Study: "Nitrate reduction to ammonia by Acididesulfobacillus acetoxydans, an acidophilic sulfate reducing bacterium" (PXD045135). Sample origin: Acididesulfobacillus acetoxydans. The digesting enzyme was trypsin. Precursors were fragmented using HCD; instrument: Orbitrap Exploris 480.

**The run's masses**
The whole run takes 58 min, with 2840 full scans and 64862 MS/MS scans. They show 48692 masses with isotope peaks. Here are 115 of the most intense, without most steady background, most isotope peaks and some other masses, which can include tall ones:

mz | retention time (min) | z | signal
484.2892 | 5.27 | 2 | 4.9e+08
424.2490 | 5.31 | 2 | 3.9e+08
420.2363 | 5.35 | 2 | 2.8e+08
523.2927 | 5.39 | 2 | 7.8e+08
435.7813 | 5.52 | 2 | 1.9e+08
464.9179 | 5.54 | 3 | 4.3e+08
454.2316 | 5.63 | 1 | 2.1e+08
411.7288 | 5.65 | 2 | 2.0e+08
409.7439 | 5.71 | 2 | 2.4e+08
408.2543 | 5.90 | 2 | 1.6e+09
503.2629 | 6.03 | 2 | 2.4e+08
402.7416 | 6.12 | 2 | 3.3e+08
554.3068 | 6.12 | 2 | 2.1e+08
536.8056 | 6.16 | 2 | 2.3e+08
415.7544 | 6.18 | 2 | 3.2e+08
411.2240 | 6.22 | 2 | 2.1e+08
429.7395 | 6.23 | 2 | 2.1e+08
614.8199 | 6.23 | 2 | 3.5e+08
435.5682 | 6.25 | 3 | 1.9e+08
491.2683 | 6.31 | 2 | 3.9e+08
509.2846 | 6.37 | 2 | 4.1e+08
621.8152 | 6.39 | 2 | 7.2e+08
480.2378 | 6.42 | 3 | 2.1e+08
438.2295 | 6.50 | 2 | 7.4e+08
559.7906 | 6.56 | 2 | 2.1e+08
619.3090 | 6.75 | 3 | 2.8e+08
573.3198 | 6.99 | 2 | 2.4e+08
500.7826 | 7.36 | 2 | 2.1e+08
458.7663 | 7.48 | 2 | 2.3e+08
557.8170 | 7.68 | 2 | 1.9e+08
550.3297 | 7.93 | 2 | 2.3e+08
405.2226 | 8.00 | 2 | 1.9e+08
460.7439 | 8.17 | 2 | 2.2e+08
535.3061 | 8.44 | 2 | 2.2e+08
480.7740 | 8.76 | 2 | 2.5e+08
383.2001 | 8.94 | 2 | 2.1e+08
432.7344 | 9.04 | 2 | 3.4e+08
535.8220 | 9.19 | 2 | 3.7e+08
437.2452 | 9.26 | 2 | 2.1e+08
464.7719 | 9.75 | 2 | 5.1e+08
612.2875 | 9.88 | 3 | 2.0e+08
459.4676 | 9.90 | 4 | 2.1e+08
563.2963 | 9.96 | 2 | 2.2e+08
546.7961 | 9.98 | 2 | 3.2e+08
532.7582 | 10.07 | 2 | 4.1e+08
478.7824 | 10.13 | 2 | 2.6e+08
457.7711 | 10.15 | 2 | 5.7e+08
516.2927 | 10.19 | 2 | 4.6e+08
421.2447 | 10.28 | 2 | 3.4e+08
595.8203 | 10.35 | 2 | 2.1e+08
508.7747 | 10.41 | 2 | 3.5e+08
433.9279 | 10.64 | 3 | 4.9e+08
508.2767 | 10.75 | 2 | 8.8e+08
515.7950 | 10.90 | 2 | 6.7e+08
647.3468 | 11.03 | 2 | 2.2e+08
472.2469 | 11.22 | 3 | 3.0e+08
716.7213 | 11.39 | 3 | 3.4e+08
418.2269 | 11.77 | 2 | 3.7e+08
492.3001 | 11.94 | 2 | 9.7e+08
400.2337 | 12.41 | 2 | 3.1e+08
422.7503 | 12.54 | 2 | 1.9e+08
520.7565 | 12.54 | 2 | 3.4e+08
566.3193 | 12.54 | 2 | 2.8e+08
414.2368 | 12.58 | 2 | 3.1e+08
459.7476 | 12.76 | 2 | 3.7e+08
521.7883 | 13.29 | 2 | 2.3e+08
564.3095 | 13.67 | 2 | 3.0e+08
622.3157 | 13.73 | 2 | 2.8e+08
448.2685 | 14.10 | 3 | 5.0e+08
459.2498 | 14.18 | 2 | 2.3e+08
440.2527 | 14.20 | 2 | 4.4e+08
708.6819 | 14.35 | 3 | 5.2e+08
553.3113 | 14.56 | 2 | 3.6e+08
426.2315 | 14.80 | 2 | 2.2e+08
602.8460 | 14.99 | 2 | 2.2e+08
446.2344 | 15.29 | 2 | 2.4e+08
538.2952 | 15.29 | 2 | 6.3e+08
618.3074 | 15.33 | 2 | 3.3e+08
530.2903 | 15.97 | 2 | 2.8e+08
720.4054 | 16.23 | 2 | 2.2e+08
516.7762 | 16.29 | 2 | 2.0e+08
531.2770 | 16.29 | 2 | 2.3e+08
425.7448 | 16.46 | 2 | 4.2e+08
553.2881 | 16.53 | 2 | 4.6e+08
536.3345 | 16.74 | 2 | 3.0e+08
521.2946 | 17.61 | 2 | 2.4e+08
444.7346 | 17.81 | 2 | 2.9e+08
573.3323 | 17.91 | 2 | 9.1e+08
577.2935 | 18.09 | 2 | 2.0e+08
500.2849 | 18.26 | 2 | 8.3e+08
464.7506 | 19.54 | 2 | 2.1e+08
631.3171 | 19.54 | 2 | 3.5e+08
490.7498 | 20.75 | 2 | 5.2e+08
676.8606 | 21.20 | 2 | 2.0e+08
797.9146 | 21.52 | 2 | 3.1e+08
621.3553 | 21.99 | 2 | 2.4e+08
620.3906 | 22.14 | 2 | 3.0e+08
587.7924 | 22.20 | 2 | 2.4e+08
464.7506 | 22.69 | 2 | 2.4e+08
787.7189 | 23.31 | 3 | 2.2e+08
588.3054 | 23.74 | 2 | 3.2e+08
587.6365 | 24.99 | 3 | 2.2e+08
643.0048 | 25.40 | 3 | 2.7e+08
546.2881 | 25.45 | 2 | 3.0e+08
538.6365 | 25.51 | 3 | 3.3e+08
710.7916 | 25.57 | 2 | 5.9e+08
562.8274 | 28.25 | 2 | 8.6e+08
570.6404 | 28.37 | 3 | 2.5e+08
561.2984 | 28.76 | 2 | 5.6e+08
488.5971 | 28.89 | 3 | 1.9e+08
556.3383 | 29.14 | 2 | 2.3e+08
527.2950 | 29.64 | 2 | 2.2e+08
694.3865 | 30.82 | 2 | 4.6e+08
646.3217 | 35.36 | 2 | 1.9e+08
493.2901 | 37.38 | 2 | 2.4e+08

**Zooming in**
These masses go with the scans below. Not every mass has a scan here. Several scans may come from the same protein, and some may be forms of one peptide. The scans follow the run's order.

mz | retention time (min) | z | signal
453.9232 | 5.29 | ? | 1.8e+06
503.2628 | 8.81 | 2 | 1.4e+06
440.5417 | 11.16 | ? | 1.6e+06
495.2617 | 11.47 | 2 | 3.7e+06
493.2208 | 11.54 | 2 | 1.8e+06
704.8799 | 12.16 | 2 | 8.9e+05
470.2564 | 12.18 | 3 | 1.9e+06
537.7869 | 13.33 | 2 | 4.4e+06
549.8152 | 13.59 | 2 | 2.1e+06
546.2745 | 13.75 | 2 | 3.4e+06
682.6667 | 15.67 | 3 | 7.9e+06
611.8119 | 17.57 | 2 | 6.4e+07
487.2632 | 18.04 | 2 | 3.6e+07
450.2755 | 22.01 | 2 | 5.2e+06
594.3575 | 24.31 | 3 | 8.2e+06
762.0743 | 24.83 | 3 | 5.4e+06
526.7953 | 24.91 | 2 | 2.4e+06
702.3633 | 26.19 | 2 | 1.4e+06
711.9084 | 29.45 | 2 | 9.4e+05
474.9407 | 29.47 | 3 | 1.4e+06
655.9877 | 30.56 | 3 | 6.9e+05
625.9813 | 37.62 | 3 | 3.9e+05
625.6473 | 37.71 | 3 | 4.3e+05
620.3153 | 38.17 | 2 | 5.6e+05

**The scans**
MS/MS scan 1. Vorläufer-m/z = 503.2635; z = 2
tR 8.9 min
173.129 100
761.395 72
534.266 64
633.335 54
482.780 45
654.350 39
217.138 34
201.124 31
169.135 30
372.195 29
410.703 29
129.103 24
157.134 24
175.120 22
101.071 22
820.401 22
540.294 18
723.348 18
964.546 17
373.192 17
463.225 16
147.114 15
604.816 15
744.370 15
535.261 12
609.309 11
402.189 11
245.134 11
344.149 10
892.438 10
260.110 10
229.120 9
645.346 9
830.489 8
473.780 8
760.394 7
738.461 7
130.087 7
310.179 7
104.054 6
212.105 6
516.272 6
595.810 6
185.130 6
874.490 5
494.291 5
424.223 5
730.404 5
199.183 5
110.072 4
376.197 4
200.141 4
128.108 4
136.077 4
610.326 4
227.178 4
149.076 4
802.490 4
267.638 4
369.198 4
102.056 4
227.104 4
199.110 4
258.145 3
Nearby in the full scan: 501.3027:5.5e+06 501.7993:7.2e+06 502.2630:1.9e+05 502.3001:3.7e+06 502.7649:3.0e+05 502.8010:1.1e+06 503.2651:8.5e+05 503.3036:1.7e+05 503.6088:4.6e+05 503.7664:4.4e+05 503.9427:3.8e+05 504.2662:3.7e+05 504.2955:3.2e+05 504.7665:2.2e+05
Best candidate: LMQVASNSR, 99%
Assigned peaks: y1 at 175.120; y3 at 376.197; y4 at 463.225; y5 at 534.266; y5++ at 267.638; y6 at 633.335; y7 at 761.395; y8 at 892.438; b2 at 245.134; b3 at 373.192; b7 at 744.370; y7-H2O++ at 372.195; a2 at 217.138; VAS internal at 258.145; imm(Q) at 101.071; imm(M) at 104.054

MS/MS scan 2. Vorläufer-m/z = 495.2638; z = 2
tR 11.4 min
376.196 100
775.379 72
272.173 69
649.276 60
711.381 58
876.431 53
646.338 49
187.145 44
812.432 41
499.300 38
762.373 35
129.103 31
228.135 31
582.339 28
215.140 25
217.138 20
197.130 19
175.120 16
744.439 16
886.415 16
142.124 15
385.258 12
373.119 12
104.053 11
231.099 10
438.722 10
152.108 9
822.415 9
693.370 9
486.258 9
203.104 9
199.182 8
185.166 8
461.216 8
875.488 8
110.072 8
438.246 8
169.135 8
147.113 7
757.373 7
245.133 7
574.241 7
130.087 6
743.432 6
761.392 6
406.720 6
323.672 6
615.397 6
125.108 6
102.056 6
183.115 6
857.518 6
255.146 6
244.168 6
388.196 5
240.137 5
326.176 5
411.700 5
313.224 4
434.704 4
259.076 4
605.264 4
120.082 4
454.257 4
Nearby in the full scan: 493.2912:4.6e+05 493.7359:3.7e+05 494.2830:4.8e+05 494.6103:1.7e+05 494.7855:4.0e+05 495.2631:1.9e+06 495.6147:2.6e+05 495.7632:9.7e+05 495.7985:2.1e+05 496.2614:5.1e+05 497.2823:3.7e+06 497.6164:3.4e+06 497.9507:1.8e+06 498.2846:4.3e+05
Best candidate: LTEM[+15.9949]NLPR, 99%
Assigned peaks: y1 at 175.120; y2 at 272.173; y3 at 385.258; y4 at 499.300; y5 at 646.338; y5++ at 323.672; y6 at 775.379; y6++ at 388.196; y7 at 876.431; y7++ at 438.722; b2 at 215.140; b5 at 605.264; y2-NH3 at 255.146; y5-CH4SO at 582.339; y6-CH4SO at 711.381; y6-H2O at 757.373; y7-CH4SO at 812.432; y7-CH4SO++ at 406.720; b2-H2O at 197.130; b3-H2O at 326.176; a2 at 187.145; p-H2O++ at 486.258; TE-CO internal at 203.104; NL internal at 228.135; TE internal at 231.099; imm(E) at 102.056; imm(M) at 104.053

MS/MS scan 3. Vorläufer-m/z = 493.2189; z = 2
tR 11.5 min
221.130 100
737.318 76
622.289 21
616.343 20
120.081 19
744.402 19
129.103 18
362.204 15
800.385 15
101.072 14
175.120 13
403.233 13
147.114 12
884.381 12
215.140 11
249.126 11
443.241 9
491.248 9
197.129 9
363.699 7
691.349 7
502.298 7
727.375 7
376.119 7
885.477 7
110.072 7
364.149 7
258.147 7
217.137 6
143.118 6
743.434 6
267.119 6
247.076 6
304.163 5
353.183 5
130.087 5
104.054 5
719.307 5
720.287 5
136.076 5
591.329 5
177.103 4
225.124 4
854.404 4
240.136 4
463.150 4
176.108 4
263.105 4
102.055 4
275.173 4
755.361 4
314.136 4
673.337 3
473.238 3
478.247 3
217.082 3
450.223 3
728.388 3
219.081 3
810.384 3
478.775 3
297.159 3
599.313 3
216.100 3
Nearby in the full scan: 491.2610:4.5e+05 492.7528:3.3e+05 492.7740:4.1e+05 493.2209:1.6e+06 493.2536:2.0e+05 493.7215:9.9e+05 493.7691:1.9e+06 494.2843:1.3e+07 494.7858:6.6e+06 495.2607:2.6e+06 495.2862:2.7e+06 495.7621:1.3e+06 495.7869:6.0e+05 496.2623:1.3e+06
Best candidate: TFDMESQK, 99%
Assigned peaks: y1 at 147.114; y2 at 275.173; y3 at 362.204; y4 at 491.248; y5 at 622.289; y6 at 737.318; y7 at 884.381; b2 at 249.126; b3 at 364.149; y1-H2O at 129.103; y1-NH3 at 130.087; y2-NH3 at 258.147; y4-H2O at 473.238; y6-H2O at 719.307; y6-NH3 at 720.287; a2 at 221.130; SQ internal at 216.100; ES internal at 217.082; DM-CO internal at 219.081; DM internal at 247.076; FD internal at 263.105; DME internal at 376.119; DMES internal at 463.150; imm(Q) at 101.072; imm(E) at 102.055; imm(M) at 104.054; imm(F) at 120.081

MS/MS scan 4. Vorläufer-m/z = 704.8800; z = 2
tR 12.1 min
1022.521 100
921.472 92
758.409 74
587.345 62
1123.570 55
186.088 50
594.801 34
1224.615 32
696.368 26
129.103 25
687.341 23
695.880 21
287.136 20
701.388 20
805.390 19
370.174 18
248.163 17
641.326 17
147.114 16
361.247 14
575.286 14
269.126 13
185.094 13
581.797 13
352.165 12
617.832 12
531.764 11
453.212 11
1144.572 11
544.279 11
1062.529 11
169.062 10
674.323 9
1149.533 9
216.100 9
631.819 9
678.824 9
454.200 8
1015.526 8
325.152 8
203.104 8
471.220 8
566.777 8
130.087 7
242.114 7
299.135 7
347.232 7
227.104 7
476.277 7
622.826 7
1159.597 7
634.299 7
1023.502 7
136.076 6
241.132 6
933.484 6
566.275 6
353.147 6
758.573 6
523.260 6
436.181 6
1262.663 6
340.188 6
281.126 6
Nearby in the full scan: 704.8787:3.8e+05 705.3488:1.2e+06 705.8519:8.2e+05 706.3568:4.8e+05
Best candidate: RGEYEGLKESIK, 90%
Assigned peaks: y1 at 147.114; y3 at 347.232; y4 at 476.277; b7 at 805.390; b8 at 933.484; b9 at 1062.529; b9++ at 531.764; b10++ at 575.286; b11 at 1262.663; b11++ at 631.819; y1-H2O at 129.103; y1-NH3 at 130.087; y5-NH3 at 587.345; y11-H2O++ at 617.832; b9-NH3++ at 523.260; b10-H2O++ at 566.275; b10-NH3++ at 566.777; b11-H2O++ at 622.826; p-H2O++ at 695.880; p-NH3++ at 696.368; imm(Y) at 136.076
Apparently also in the isolation window: ANTTTYGNPELTK, 2+, precursor 705.35. Ions: b2 at 186.088; y2 at 248.163; b3 at 287.136; y3 at 361.247; y6 at 701.388; y7 at 758.409; y8 at 921.472; y9 at 1022.521; y10 at 1123.570; y11 at 1224.615

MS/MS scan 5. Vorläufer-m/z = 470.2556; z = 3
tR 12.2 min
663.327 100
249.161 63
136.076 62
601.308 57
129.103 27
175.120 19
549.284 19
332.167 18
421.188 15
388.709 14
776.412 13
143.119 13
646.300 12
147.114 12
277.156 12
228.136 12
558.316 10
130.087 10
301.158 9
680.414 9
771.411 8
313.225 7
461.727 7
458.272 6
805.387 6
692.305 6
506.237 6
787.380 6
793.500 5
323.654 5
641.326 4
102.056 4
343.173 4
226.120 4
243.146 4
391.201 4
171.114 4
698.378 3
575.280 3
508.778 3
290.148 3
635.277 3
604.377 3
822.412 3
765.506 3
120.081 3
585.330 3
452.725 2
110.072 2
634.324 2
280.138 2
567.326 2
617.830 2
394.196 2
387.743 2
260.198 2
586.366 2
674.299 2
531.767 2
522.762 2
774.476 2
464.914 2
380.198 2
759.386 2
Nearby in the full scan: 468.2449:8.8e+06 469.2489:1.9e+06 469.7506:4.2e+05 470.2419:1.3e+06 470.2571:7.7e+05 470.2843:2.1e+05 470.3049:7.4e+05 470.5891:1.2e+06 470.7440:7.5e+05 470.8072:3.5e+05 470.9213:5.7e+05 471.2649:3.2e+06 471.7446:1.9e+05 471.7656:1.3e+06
Same neutral mass as scan 4, at another charge and at about the same time. The peaks in common include scan 4's b7, b9++, b10++ and y1.
Best candidate: RGEYEGLKESIK, 99%
Assigned peaks: y1 at 147.114; y2 at 260.198; y5 at 604.377; y7 at 774.476; y7++ at 387.743; b3 at 343.173; b4 at 506.237; b5 at 635.277; b6 at 692.305; b7 at 805.387; b9++ at 531.767; b10++ at 575.280; y1-H2O at 129.103; y1-NH3 at 130.087; y5-H2O at 586.366; y11-H2O++ at 617.830; b6-H2O at 674.299; b7-H2O at 787.380; b7-H2O++ at 394.196; b9-H2O++ at 522.762; imm(E) at 102.056; imm(Y) at 136.076

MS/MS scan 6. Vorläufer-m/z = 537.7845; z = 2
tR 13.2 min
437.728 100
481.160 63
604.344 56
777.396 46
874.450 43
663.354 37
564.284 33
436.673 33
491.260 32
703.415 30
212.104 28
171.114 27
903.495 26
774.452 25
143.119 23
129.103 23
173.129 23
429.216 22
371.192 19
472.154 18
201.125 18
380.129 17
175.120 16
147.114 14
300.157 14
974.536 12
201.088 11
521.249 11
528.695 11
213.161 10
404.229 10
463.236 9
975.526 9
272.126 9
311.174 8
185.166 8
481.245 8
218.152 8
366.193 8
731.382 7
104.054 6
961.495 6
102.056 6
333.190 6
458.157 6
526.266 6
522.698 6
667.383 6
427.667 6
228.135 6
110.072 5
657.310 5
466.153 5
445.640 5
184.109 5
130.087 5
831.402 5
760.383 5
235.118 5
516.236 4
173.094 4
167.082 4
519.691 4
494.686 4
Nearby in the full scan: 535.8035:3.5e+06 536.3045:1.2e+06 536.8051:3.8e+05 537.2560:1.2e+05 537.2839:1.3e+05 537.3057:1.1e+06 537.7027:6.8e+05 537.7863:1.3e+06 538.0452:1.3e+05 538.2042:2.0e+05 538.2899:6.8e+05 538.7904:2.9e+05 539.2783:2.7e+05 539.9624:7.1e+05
Best candidate: LSPNVTNMAK, 99%
Assigned peaks: y1 at 147.114; y2 at 218.152; y4 at 463.236; y5 at 564.284; y6 at 663.354; y7 at 777.396; y8 at 874.450; y8++ at 437.728; y9++ at 481.245; b2 at 201.125; y1-H2O at 129.103; y1-NH3 at 130.087; y8-NH3++ at 429.216; a2 at 173.129; PNV internal at 311.174; PNVTN internal at 526.266; PNVTNM internal at 657.310; imm(M) at 104.054

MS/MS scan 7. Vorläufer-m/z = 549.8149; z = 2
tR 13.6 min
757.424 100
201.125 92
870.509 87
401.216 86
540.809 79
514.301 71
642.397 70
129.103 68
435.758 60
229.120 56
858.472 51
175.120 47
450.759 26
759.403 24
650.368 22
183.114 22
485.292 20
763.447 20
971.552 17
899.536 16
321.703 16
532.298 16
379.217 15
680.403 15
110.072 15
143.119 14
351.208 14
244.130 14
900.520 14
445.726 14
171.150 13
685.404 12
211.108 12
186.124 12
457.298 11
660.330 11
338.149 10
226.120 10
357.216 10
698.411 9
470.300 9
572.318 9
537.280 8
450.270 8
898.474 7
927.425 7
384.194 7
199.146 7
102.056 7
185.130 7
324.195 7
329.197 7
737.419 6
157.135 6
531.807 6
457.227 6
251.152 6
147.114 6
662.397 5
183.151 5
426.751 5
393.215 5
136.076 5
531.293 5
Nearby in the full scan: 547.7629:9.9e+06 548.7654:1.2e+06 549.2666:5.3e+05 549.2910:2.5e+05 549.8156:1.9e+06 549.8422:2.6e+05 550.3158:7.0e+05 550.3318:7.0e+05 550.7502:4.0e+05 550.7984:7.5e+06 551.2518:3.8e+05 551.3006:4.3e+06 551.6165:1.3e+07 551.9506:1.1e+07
Best candidate: EVLDKLPER, 99%
Assigned peaks: y1 at 175.120; y3 at 401.216; y4 at 514.301; y5 at 642.397; y5++ at 321.703; y6 at 757.424; y6++ at 379.217; y7 at 870.509; y7++ at 435.758; y8++ at 485.292; b2 at 229.120; b4 at 457.227; b6 at 698.411; y3-NH3 at 384.194; y7-H2O++ at 426.751; b2-H2O at 211.108; b3-H2O at 324.195; b6-H2O at 680.403; a1 at 102.056; a2 at 201.125; p-H2O++ at 540.809; DK internal at 244.130; LDK internal at 357.216; LDKL internal at 470.300
Apparently also in the isolation window: VVTLLDKPGR, 2+, precursor 549.34. Ions: b2 at 199.146; y3 at 329.197; y5 at 572.318; y6 at 685.404; y8 at 899.536

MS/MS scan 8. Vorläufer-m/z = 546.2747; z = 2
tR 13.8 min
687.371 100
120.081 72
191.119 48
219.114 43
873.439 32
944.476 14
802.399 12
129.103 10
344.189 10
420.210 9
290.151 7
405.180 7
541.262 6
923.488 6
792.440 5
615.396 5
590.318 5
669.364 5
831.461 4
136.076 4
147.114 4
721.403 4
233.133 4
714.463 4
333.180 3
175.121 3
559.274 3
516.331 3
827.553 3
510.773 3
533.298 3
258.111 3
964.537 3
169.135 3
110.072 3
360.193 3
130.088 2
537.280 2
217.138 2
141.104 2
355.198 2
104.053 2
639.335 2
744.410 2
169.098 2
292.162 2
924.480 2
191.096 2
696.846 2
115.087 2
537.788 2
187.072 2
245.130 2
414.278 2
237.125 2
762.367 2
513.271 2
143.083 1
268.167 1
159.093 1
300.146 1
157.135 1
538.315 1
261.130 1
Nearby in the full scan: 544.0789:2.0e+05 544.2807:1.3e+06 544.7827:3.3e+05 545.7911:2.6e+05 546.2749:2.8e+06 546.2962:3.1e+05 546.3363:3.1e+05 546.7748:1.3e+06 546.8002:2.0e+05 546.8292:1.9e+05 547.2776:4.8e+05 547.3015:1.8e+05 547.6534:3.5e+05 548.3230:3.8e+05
Best candidate: FAADPGLSGEK, 99%
Assigned peaks: y1 at 147.114; y3 at 333.180; y4 at 420.210; y5 at 533.298; y6 at 590.318; y7 at 687.371; y7++ at 344.189; y8 at 802.399; y9 at 873.439; y10 at 944.476; b2 at 219.114; b3 at 290.151; b4 at 405.180; y1-H2O at 129.103; y1-NH3 at 130.088; y7-H2O at 669.364; a2 at 191.119; AA-CO internal at 115.087; AA internal at 143.083; AD internal at 187.072; AAD internal at 258.111; PGL internal at 268.167; PGLS internal at 355.198; PGLSGE internal at 541.262; imm(F) at 120.081

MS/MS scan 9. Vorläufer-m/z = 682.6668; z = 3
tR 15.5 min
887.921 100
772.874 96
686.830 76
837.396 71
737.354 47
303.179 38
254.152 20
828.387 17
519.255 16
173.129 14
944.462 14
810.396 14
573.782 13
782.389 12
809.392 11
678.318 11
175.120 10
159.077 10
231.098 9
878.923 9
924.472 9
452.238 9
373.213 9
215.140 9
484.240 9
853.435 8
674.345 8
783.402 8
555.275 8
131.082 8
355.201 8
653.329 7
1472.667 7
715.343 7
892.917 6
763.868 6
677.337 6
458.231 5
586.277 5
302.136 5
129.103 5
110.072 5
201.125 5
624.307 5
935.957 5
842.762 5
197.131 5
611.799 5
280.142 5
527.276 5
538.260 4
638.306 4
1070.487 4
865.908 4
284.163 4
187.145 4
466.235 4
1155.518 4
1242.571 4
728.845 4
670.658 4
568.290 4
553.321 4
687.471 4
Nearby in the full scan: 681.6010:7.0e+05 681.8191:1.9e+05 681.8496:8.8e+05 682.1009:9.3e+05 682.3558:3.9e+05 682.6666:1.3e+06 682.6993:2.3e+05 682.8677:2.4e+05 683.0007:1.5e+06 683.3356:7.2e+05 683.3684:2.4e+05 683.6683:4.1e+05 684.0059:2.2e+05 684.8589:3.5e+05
Best candidate: ASLTEATPEAGDRLDTDGAR, 99%
Assigned peaks: y1 at 175.120; y3 at 303.179; y5 at 519.255; y8++ at 452.238; y10++ at 538.260; y11++ at 573.782; y12++ at 638.306; y13++ at 686.830; y14++ at 737.354; y15++ at 772.874; y16++ at 837.396; y17++ at 887.921; y18++ at 944.462; b2 at 159.077; b4 at 373.213; b7 at 674.345; y13-NH3++ at 678.318; y14-NH3++ at 728.845; y15-H2O++ at 763.868; y16-H2O++ at 828.387; y18-NH3++ at 935.957; b3-H2O at 254.152; b4-H2O at 355.201; b5-H2O at 484.240; a2 at 131.082; SL-CO internal at 173.129; LT-CO internal at 187.145; LT-H2O internal at 197.131; SL internal at 201.125; LT internal at 215.140; TE internal at 231.098; TEA internal at 302.136

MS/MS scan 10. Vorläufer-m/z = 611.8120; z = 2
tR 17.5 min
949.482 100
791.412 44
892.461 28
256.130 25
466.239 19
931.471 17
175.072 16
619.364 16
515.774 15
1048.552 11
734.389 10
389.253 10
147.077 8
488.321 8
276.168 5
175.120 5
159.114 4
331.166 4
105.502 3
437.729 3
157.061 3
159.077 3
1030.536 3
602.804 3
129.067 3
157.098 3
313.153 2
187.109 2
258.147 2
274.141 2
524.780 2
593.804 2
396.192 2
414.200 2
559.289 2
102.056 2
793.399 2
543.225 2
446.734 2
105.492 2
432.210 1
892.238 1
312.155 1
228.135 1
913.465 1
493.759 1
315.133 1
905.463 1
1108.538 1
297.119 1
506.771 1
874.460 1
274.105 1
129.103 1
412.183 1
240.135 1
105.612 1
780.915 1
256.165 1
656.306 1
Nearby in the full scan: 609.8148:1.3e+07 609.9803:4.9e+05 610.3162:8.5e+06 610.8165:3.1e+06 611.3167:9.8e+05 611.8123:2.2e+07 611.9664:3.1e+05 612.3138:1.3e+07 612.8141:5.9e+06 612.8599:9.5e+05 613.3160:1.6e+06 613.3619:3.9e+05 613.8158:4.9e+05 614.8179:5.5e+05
Best candidate: SSVGTGDMVLTR, 99%
Assigned peaks: y1 at 175.120; y2 at 276.168; y3 at 389.253; y4 at 488.321; y5 at 619.364; y6 at 734.389; y7 at 791.412; y8 at 892.461; y8++ at 446.734; y9 at 949.482; y10 at 1048.552; y10++ at 524.780; b2 at 175.072; b3 at 274.141; b4 at 331.166; b5 at 432.210; y8-H2O++ at 437.729; y9-H2O at 931.471; y9-H2O++ at 466.239; y10-H2O at 1030.536; y10-H2O++ at 515.774; y11-H2O++ at 559.289; b2-H2O at 157.061; b3-H2O at 256.130; b4-H2O at 313.153; b5-H2O at 414.200; a2 at 147.077; p-H2O++ at 602.804; VG-CO internal at 129.103; VG internal at 157.098; GT internal at 159.077; SV-CO internal at 159.114; SV internal at 187.109; VGT-H2O internal at 240.135; VGT internal at 258.147; TGD internal at 274.105

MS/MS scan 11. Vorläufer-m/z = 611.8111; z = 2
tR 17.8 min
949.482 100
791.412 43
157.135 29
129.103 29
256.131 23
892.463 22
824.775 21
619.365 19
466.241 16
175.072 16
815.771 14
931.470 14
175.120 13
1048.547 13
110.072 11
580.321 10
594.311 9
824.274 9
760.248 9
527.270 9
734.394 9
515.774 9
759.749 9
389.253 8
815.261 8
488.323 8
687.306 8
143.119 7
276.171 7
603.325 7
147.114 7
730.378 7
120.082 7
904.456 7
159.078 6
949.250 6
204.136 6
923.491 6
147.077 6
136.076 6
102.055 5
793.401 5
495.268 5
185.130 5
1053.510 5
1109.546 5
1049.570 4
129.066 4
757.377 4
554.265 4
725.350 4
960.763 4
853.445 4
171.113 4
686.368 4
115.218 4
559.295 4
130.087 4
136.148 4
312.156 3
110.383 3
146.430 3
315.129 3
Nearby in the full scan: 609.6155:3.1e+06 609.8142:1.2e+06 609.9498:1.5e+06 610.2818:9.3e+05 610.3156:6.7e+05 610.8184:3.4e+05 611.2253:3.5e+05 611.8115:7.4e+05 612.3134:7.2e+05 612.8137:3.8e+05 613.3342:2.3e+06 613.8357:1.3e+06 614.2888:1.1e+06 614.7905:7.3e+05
Same precursor as scan 10 and at about the same time. The peaks in common include that scan's y3, y4, y5, y6, y7, y8, y9 and y10.
Best candidate: SSVGTGDMVLTR, 99%
Assigned peaks: y1 at 175.120; y2 at 276.171; y3 at 389.253; y4 at 488.323; y5 at 619.365; y6 at 734.394; y7 at 791.412; y8 at 892.463; y9 at 949.482; y10 at 1048.547; b2 at 175.072; y9-H2O at 931.470; y9-H2O++ at 466.241; y10-H2O++ at 515.774; y11-H2O++ at 559.295; b3-H2O at 256.131; a2 at 147.077; GT internal at 159.078

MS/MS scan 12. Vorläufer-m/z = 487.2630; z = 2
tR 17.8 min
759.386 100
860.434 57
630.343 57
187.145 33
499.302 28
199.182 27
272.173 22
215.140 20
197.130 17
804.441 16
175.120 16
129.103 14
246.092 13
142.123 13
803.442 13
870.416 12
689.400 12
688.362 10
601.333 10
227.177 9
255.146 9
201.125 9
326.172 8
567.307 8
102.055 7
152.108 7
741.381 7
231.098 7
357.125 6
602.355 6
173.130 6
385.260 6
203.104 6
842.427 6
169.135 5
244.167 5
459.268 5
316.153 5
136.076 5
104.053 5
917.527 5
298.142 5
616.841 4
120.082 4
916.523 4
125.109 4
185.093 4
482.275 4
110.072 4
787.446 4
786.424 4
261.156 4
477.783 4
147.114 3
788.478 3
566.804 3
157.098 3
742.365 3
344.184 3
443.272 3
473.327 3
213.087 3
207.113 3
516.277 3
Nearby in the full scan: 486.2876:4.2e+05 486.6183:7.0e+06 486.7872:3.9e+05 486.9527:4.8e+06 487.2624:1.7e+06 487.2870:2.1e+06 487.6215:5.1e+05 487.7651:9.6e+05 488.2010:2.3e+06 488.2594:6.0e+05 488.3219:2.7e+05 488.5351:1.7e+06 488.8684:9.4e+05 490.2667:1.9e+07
Relative to scan 2, the neutral mass is about 16.00 Da lighter. Recurring here: scan 2's b2, y1, y2, y3 and y4. Shifted by that mass: that scan's y5 to 630.343, y6 to 759.386, y7 to 860.434.
Best candidate: LTEMNLPR, 99%
Assigned peaks: y1 at 175.120; y2 at 272.173; y3 at 385.260; y4 at 499.302; y5 at 630.343; y6 at 759.386; y7 at 860.434; b2 at 215.140; b3 at 344.184; y2-NH3 at 255.146; y4-NH3 at 482.275; y6-H2O at 741.381; y6-NH3 at 742.365; y7-H2O at 842.427; b2-H2O at 197.130; b3-H2O at 326.172; a2 at 187.145; TE-CO internal at 203.104; TE-H2O internal at 213.087; TE internal at 231.098; MN internal at 246.092; imm(E) at 102.055; imm(M) at 104.053

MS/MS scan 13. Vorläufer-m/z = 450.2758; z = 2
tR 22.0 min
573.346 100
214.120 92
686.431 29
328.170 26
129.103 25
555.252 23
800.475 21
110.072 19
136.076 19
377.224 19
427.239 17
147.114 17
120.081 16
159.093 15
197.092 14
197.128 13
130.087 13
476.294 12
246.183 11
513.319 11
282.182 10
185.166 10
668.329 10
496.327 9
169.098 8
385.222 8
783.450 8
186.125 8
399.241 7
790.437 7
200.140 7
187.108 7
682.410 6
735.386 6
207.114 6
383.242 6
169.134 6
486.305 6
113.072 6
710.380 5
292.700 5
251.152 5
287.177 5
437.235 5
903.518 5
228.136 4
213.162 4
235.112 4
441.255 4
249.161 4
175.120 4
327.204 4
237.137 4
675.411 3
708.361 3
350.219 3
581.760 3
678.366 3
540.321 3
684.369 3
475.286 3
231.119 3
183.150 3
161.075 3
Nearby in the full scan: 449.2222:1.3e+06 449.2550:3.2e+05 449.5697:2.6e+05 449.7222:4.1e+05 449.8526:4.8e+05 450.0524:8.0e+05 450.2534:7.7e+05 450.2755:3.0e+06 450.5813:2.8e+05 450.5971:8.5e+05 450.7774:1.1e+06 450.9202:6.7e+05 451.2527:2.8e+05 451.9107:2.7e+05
Best candidate: VNIPVMVK, 99%
Assigned peaks: y1 at 147.114; y2 at 246.183; y3 at 377.224; y4 at 476.294; y5 at 573.346; y5++ at 287.177; y6 at 686.431; y7 at 800.475; b2 at 214.120; b3 at 327.204; y1-H2O at 129.103; y1-NH3 at 130.087; y7-NH3 at 783.450; b2-NH3 at 197.092; a2 at 186.125; PV-CO internal at 169.134; PV internal at 197.128; NI-CO internal at 200.140; NI internal at 228.136; VM internal at 231.119; PVM internal at 328.170; PVMV internal at 427.239; IPVM internal at 441.255

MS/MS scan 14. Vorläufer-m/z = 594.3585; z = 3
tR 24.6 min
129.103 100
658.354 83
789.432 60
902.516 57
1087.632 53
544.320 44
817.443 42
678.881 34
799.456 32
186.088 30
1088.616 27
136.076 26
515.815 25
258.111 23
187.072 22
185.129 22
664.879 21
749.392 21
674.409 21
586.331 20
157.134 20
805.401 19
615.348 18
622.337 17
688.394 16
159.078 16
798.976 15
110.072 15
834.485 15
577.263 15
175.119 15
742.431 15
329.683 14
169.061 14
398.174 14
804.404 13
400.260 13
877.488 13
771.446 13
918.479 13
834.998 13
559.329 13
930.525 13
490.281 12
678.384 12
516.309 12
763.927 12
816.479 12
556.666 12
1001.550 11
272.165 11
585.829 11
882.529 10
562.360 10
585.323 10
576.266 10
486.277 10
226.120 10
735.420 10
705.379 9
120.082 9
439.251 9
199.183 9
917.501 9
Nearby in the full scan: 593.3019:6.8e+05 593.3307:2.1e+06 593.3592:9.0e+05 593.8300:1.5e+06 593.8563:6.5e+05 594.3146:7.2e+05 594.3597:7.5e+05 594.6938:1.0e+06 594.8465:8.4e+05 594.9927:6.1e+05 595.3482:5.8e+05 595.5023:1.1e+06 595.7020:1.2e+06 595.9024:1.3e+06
Best candidate: IALKEVLDKLPEREK, 99%
Assigned peaks: y5 at 658.354; y5++ at 329.683; y6 at 771.446; y11++ at 678.384; y12++ at 742.431; y13++ at 798.976; y14++ at 834.485; y14+++ at 556.666; b2 at 185.129; b8 at 882.529; b10++ at 562.360; y1-H2O at 129.103; a2 at 157.134
Apparently also in the isolation window: GEALEEADLLK, 2+, precursor 594.31. Ions: b2 at 187.072; b3 at 258.111; y6 at 688.394; y8 at 930.525; y9 at 1001.550

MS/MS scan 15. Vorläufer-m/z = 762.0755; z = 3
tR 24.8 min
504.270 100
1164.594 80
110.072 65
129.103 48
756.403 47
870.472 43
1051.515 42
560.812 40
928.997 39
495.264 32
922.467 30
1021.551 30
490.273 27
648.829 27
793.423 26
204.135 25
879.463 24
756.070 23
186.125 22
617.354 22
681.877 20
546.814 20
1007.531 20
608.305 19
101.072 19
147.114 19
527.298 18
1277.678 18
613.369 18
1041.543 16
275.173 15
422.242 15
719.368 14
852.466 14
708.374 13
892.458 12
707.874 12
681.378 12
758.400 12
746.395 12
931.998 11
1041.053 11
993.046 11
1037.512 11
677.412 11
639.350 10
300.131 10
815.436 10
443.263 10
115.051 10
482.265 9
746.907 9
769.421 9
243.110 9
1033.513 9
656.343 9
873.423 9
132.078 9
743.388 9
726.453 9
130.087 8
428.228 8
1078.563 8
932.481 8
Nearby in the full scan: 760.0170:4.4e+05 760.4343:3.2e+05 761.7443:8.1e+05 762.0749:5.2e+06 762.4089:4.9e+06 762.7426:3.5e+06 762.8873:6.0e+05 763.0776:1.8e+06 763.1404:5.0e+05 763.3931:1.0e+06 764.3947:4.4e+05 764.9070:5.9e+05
Best candidate: GGQGKVEITHILEEGKGEFAGK, 99%
Assigned peaks: y1 at 147.114; y2 at 204.135; y3 at 275.173; y4 at 422.242; y6 at 608.305; y8 at 793.423; y9 at 922.467; y10 at 1051.515; y11 at 1164.594; y12 at 1277.678; y12++ at 639.350; y13++ at 707.874; y14++ at 758.400; y16++ at 879.463; y17++ at 928.997; y18++ at 993.046; y19++ at 1021.551; b2 at 115.051; b3 at 243.110; b4 at 300.131; b5 at 428.228; b6 at 527.298; b7 at 656.343; b8 at 769.421; b9 at 870.472; b10 at 1007.531; b10++ at 504.270; b11++ at 560.812; b12++ at 617.354; b13++ at 681.877; b14++ at 746.395; y1-H2O at 129.103; y1-NH3 at 130.087; y2-H2O at 186.125; b9-H2O at 852.466; b10-H2O++ at 495.264; p-H2O+++ at 756.070; p-NH3+++ at 756.403; imm(Q) at 101.072; imm(H) at 110.072; y13++ 13C at 708.374

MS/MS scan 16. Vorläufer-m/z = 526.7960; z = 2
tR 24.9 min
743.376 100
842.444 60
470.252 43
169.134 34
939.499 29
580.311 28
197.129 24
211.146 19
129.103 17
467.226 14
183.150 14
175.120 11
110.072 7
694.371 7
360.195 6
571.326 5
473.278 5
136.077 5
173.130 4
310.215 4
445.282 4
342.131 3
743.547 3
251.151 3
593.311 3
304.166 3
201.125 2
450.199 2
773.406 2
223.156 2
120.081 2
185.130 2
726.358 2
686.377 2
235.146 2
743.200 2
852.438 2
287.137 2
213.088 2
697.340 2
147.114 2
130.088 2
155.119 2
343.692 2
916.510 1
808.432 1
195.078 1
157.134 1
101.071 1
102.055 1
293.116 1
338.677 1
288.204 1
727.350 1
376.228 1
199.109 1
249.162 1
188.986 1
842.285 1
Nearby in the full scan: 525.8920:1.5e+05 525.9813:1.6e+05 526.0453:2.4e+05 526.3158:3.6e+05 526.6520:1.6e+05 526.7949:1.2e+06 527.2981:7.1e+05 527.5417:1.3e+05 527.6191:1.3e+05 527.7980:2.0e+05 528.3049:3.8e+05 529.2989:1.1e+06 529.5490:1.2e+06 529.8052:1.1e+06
Best candidate: LPVYLYER, 99%
Assigned peaks: y1 at 175.120; y2 at 304.166; y3 at 467.226; y4 at 580.311; y5 at 743.376; y6 at 842.444; y7 at 939.499; y7++ at 470.252; b2 at 211.146; b3 at 310.215; b4 at 473.278; y2-NH3 at 287.137; y3-NH3 at 450.199; a2 at 183.150; a4 at 445.282; PV-CO internal at 169.134; PV internal at 197.129; YE internal at 293.116; PVY internal at 360.195; VYL internal at 376.228; imm(E) at 102.055; imm(Y) at 136.077

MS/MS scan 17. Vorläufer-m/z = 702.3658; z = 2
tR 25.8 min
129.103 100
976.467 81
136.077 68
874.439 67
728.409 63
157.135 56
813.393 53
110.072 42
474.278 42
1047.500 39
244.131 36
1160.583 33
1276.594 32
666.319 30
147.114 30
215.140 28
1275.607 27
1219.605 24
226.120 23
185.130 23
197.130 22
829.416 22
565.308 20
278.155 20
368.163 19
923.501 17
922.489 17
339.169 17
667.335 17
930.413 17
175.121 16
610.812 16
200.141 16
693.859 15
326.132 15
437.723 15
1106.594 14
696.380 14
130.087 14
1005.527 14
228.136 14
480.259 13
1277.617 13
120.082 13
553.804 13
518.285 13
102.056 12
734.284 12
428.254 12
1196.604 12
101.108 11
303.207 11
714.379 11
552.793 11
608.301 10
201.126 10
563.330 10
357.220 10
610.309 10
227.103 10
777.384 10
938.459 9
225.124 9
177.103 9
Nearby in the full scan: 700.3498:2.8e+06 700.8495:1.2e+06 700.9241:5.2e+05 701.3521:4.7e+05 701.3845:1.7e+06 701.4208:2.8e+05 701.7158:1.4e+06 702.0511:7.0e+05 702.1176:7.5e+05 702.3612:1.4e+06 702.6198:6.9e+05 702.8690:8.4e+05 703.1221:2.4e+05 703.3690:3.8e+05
Best candidate: AIDKFDFTYGVK, 99%
Assigned peaks: y1 at 147.114; y3 at 303.207; y6 at 714.379; y7 at 829.416; y9++ at 552.793; y10 at 1219.605; y10++ at 610.309; b2 at 185.130; b4 at 428.254; b8 at 938.459; y1-H2O at 129.103; y1-NH3 at 130.087; y6-H2O at 696.380; a2 at 157.135; p-NH3++ at 693.859; imm(K) at 101.108; imm(F) at 120.082; imm(Y) at 136.077
Apparently also in the isolation window: KDLAYFGEFGTR, 2+, precursor 702.36. Ions: y1 at 175.121; b2 at 244.131; y4 at 480.259; y7 at 813.393; y9 at 1047.500; y10 at 1160.583; y11 at 1275.607

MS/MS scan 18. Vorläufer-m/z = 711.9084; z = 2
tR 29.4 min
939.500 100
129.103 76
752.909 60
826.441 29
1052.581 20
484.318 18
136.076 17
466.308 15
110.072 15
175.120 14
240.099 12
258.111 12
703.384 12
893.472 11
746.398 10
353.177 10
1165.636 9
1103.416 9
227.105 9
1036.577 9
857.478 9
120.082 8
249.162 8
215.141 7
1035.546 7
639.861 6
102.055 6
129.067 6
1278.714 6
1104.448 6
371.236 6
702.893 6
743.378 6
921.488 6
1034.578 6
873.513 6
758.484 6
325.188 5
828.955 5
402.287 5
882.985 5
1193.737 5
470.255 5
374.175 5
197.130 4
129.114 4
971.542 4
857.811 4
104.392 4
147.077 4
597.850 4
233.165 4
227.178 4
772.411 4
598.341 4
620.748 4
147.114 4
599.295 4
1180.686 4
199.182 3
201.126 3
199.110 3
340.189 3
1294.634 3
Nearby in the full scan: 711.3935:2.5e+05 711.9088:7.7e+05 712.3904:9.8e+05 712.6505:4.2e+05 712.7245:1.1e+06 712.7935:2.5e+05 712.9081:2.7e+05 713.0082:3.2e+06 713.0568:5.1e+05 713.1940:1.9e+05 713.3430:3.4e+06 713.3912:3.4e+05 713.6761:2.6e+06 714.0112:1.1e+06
Relative to scan 16, the neutral mass is about 370.22 Da heavier. The peaks in common include scan 16's y1, y5, y7 and y7++.
Best candidate: ELKLPVYLYER, 99%
Assigned peaks: y1 at 175.120; y5 at 743.378; y7 at 939.500; y7++ at 470.255; y8 at 1052.581; y9 at 1180.686; b3 at 371.236; b4 at 484.318; y7-H2O at 921.488; y8-H2O at 1034.578; y8-NH3 at 1035.546; b4-H2O at 466.308; a1 at 102.055; a2 at 215.141; p-H2O++ at 702.893; imm(R) at 129.114; imm(Y) at 136.076

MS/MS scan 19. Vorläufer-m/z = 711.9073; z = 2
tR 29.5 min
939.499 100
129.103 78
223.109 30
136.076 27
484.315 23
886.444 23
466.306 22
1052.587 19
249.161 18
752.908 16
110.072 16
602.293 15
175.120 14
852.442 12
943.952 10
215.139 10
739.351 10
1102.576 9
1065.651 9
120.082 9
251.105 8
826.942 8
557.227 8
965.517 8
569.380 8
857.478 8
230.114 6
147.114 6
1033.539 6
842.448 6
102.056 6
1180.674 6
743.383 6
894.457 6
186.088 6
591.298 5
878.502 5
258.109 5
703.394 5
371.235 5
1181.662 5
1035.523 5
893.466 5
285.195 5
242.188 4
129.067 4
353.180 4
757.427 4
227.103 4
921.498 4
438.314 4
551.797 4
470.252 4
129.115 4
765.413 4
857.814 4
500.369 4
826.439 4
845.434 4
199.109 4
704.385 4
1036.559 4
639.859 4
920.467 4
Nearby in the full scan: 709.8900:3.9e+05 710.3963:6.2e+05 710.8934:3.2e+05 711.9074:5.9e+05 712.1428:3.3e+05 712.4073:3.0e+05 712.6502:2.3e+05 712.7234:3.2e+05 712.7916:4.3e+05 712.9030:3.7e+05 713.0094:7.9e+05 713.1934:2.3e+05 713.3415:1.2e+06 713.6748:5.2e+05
Same precursor as scan 18 and at about the same time. Shared peaks include that scan's b3, b4, y1, y5, y7, y7++, y8 and y9.
Best candidate: ELKLPVYLYER, 99%
Assigned peaks: y1 at 175.120; y5 at 743.383; y6 at 842.448; y7 at 939.499; y7++ at 470.252; y8 at 1052.587; y9 at 1180.674; b3 at 371.235; b4 at 484.315; y7-H2O at 921.498; b4-H2O at 466.306; a1 at 102.056; a2 at 215.139; p-NH3++ at 703.394; imm(R) at 129.115; imm(Y) at 136.076

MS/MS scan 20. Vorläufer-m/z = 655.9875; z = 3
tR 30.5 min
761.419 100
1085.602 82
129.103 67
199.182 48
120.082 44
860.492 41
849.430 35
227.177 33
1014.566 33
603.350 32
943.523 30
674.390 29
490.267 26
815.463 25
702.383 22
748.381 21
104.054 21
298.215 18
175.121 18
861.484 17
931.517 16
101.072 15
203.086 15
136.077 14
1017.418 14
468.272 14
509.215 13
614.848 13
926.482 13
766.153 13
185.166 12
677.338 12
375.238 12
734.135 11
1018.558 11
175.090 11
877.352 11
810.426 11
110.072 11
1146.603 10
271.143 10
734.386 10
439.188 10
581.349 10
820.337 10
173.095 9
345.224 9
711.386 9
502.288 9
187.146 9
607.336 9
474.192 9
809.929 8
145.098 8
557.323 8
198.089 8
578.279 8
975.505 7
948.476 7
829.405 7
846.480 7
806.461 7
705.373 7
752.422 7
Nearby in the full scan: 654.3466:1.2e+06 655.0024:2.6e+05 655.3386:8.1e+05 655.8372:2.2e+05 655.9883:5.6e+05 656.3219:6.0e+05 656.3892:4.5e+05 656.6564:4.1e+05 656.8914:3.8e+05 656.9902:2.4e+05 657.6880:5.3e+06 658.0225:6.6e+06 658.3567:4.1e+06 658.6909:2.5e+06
Best candidate: MAMSAEQAGASAVSAIDTVR, 99%
Assigned peaks: y1 at 175.121; y3 at 375.238; y4 at 490.267; y5 at 603.350; y6 at 674.390; y7 at 761.419; y8 at 860.492; y9 at 931.517; y10 at 1018.558; y12 at 1146.603; b2 at 203.086; b8 at 820.337; b9 at 877.352; b5-H2O at 474.192; b11-H2O at 1017.418; a2 at 175.090; imm(Q) at 101.072; imm(M) at 104.054
Apparently also in the isolation window: LIAAQLDLEGIR, 2+, precursor 656.39. Ions: b2 at 227.177; b3 at 298.215; y3 at 345.224; y6 at 702.383; y7 at 815.463; y8 at 943.523; y9 at 1014.566; y10 at 1085.602

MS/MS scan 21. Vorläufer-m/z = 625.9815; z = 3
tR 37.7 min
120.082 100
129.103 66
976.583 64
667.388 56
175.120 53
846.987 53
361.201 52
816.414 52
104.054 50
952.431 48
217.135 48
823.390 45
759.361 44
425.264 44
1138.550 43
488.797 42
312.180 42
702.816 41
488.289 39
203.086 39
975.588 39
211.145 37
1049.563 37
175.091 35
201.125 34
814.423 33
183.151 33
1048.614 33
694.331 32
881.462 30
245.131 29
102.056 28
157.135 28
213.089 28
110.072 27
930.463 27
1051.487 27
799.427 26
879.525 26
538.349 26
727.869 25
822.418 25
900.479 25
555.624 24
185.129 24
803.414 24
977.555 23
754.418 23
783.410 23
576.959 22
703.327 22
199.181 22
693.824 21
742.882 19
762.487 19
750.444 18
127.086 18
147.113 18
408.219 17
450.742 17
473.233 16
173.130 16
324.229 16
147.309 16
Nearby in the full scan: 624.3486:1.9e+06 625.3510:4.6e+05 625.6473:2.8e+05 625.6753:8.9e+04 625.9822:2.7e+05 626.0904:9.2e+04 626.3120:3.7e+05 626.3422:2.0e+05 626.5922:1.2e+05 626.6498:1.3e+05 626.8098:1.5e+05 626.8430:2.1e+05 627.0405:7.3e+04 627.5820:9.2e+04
Best candidate: FPLLSDQEMM[+15.9949]ELLHR as its M+1 isotope, 90%; or FPLLSDQEM[+15.9949]MELLHR as its M+1 isotope, 5%
Too few site-determining ions to place the modification firmly.
Assigned peaks under the best match: y1 at 175.120; y2 at 312.180; y3 at 425.264; y4 at 538.349; y5 at 667.388; y6 at 814.423; y7++ at 473.233; y11++ at 702.816; y12++ at 759.361; b2 at 245.131; b8 at 930.463; y11-H2O++ at 693.824; b7-H2O at 783.410; a2 at 217.135; PLL internal at 324.229; imm(E) at 102.056; imm(M) at 104.054; imm(H) at 110.072; imm(F) at 120.082; y11-H2O++ 13C at 694.331

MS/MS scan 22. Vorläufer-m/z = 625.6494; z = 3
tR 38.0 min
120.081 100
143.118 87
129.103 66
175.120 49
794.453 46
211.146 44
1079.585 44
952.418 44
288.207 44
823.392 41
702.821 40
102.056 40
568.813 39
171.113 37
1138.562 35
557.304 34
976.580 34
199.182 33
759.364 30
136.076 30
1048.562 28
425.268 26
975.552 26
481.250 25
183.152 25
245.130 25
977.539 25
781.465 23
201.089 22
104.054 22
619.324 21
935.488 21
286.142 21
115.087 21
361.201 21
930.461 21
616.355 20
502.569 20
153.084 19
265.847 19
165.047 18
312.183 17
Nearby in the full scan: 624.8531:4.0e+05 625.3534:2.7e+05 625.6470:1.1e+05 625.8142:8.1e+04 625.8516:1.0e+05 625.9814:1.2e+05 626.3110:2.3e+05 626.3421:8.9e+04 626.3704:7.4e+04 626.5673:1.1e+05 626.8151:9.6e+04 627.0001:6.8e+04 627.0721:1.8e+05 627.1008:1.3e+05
Best candidate: FPLLSDQEMM[+15.9949]ELLHR, 55%; or FPLLSDQEM[+15.9949]MELLHR, 45%
Too few site-determining ions to place the modification firmly.
Assigned peaks under the best match: y1 at 175.120; y2 at 312.183; y3 at 425.268; y11++ at 702.821; y12++ at 759.364; b2 at 245.130; b8 at 930.461; imm(E) at 102.056; imm(M) at 104.054; imm(F) at 120.081

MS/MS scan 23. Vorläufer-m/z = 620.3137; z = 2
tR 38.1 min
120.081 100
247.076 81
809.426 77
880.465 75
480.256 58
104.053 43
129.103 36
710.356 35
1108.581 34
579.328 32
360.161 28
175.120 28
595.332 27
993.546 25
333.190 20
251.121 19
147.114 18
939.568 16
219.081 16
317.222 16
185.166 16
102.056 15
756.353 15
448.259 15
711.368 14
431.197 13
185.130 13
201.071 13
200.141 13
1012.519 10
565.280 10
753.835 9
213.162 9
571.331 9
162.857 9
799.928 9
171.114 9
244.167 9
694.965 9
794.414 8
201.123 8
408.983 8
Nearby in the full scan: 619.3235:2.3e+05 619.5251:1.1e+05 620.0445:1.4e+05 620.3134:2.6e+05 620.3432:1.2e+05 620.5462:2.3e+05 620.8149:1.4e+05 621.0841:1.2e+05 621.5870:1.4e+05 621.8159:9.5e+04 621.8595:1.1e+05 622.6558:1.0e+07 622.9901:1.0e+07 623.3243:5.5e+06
Best candidate: MDLAVDFMGLK, 99%
Assigned peaks: y1 at 147.114; y3 at 317.222; y4 at 448.259; y5 at 595.332; y6 at 710.356; y7 at 809.426; y8 at 880.465; y9 at 993.546; y10 at 1108.581; b2 at 247.076; b3 at 360.161; b4 at 431.197; y1-H2O at 129.103; a2 at 219.081; AV internal at 171.114; LA internal at 185.130; imm(M) at 104.053; imm(F) at 120.081

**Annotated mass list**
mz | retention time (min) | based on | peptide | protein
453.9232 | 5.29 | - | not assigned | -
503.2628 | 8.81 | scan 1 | LMQVASNSR | mfd
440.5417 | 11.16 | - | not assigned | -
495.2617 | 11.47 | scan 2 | LTEM[+15.9949]NLPR | RNA polymerase sigma factor (A0A8S0XC67)
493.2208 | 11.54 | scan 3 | TFDMESQK | mfd
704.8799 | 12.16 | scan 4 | RGEYEGLKESIK | glutamate formimidoyltransferase (A0A8S0W6X4)
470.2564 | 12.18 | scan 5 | RGEYEGLKESIK | glutamate formimidoyltransferase (A0A8S0W6X4)
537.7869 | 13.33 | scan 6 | LSPNVTNMAK | Dihydroorotate dehydrogenase B (NAD(+)), catalytic subunit (A0A8S0X4N5)
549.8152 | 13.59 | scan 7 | EVLDKLPER | RNA polymerase sigma factor (A0A8S0XC67)
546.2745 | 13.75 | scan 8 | FAADPGLSGEK | mfd
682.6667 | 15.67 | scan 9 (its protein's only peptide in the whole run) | ASLTEATPEAGDRLDTDGAR | Polysulfide reductase, NrfD (A0A8S0X6J7) (rests on one peptide)
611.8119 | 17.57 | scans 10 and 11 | SSVGTGDMVLTR | Cupin 2 conserved barrel domain protein (A0A8S0W3L0)
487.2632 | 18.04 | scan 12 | LTEMNLPR | RNA polymerase sigma factor (A0A8S0XC67)
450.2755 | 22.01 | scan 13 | VNIPVMVK | Dihydroorotate dehydrogenase B (NAD(+)), catalytic subunit (A0A8S0X4N5)
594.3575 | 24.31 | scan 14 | IALKEVLDKLPEREK | RNA polymerase sigma factor (A0A8S0XC67)
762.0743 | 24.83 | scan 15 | GGQGKVEITHILEEGKGEFAGK | Cupin 2 conserved barrel domain protein (A0A8S0W3L0)
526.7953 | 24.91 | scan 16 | LPVYLYER | glutamate formimidoyltransferase (A0A8S0W6X4)
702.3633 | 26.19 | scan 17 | AIDKFDFTYGVK | RNA polymerase sigma factor (A0A8S0XC67)
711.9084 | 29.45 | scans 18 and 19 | ELKLPVYLYER | glutamate formimidoyltransferase (A0A8S0W6X4)
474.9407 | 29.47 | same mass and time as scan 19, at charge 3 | ELKLPVYLYER | glutamate formimidoyltransferase (A0A8S0W6X4)
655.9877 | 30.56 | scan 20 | MAMSAEQAGASAVSAIDTVR | Dihydroorotate dehydrogenase B (NAD(+)), catalytic subunit (A0A8S0X4N5)
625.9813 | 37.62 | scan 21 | FPLLSDQEMM[+15.9949]ELLHR as its M+1 isotope (site uncertain) | RNA polymerase sigma factor (A0A8S0XC67)
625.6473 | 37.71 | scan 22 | FPLLSDQEMM[+15.9949]ELLHR (site uncertain) | RNA polymerase sigma factor (A0A8S0XC67)
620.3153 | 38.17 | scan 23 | MDLAVDFMGLK | Dihydroorotate dehydrogenase B (NAD(+)), catalytic subunit (A0A8S0X4N5)

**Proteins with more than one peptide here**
- Scans 1, 3 and 8: 3 peptides of Transcription-repair-coupling factor (mfd, A0A8S0XAI6). These scans cover residues 203-210 and 1113-1132 of its 1179 residues.
- Scans 2, 7, 12, 14, 17, 21 and 22: 5 peptides of RNA polymerase sigma factor (DEACI_2546, A0A8S0XC67). These scans cover residues 5-27, 75-86 and 198-212 of its 262 residues.
- Scans 4, 5, 16, 18 and 19: 3 peptides of glutamate formimidoyltransferase (DEACI_0871, A0A8S0W6X4). These scans cover residues 142-152 and 167-178 of its 322 residues.
- Scans 6, 13, 20 and 23: 4 peptides of Dihydroorotate dehydrogenase B (NAD(+)), catalytic subunit (DEACI_1593, A0A8S0X4N5). These scans cover residues 7-17 and 159-196 of its 377 residues.
- Scans 10, 11 and 15: 2 peptides of Cupin 2 conserved barrel domain protein (DEACI_2467, A0A8S0W3L0). These scans cover residues 22-43 and 86-97 of its 124 residues.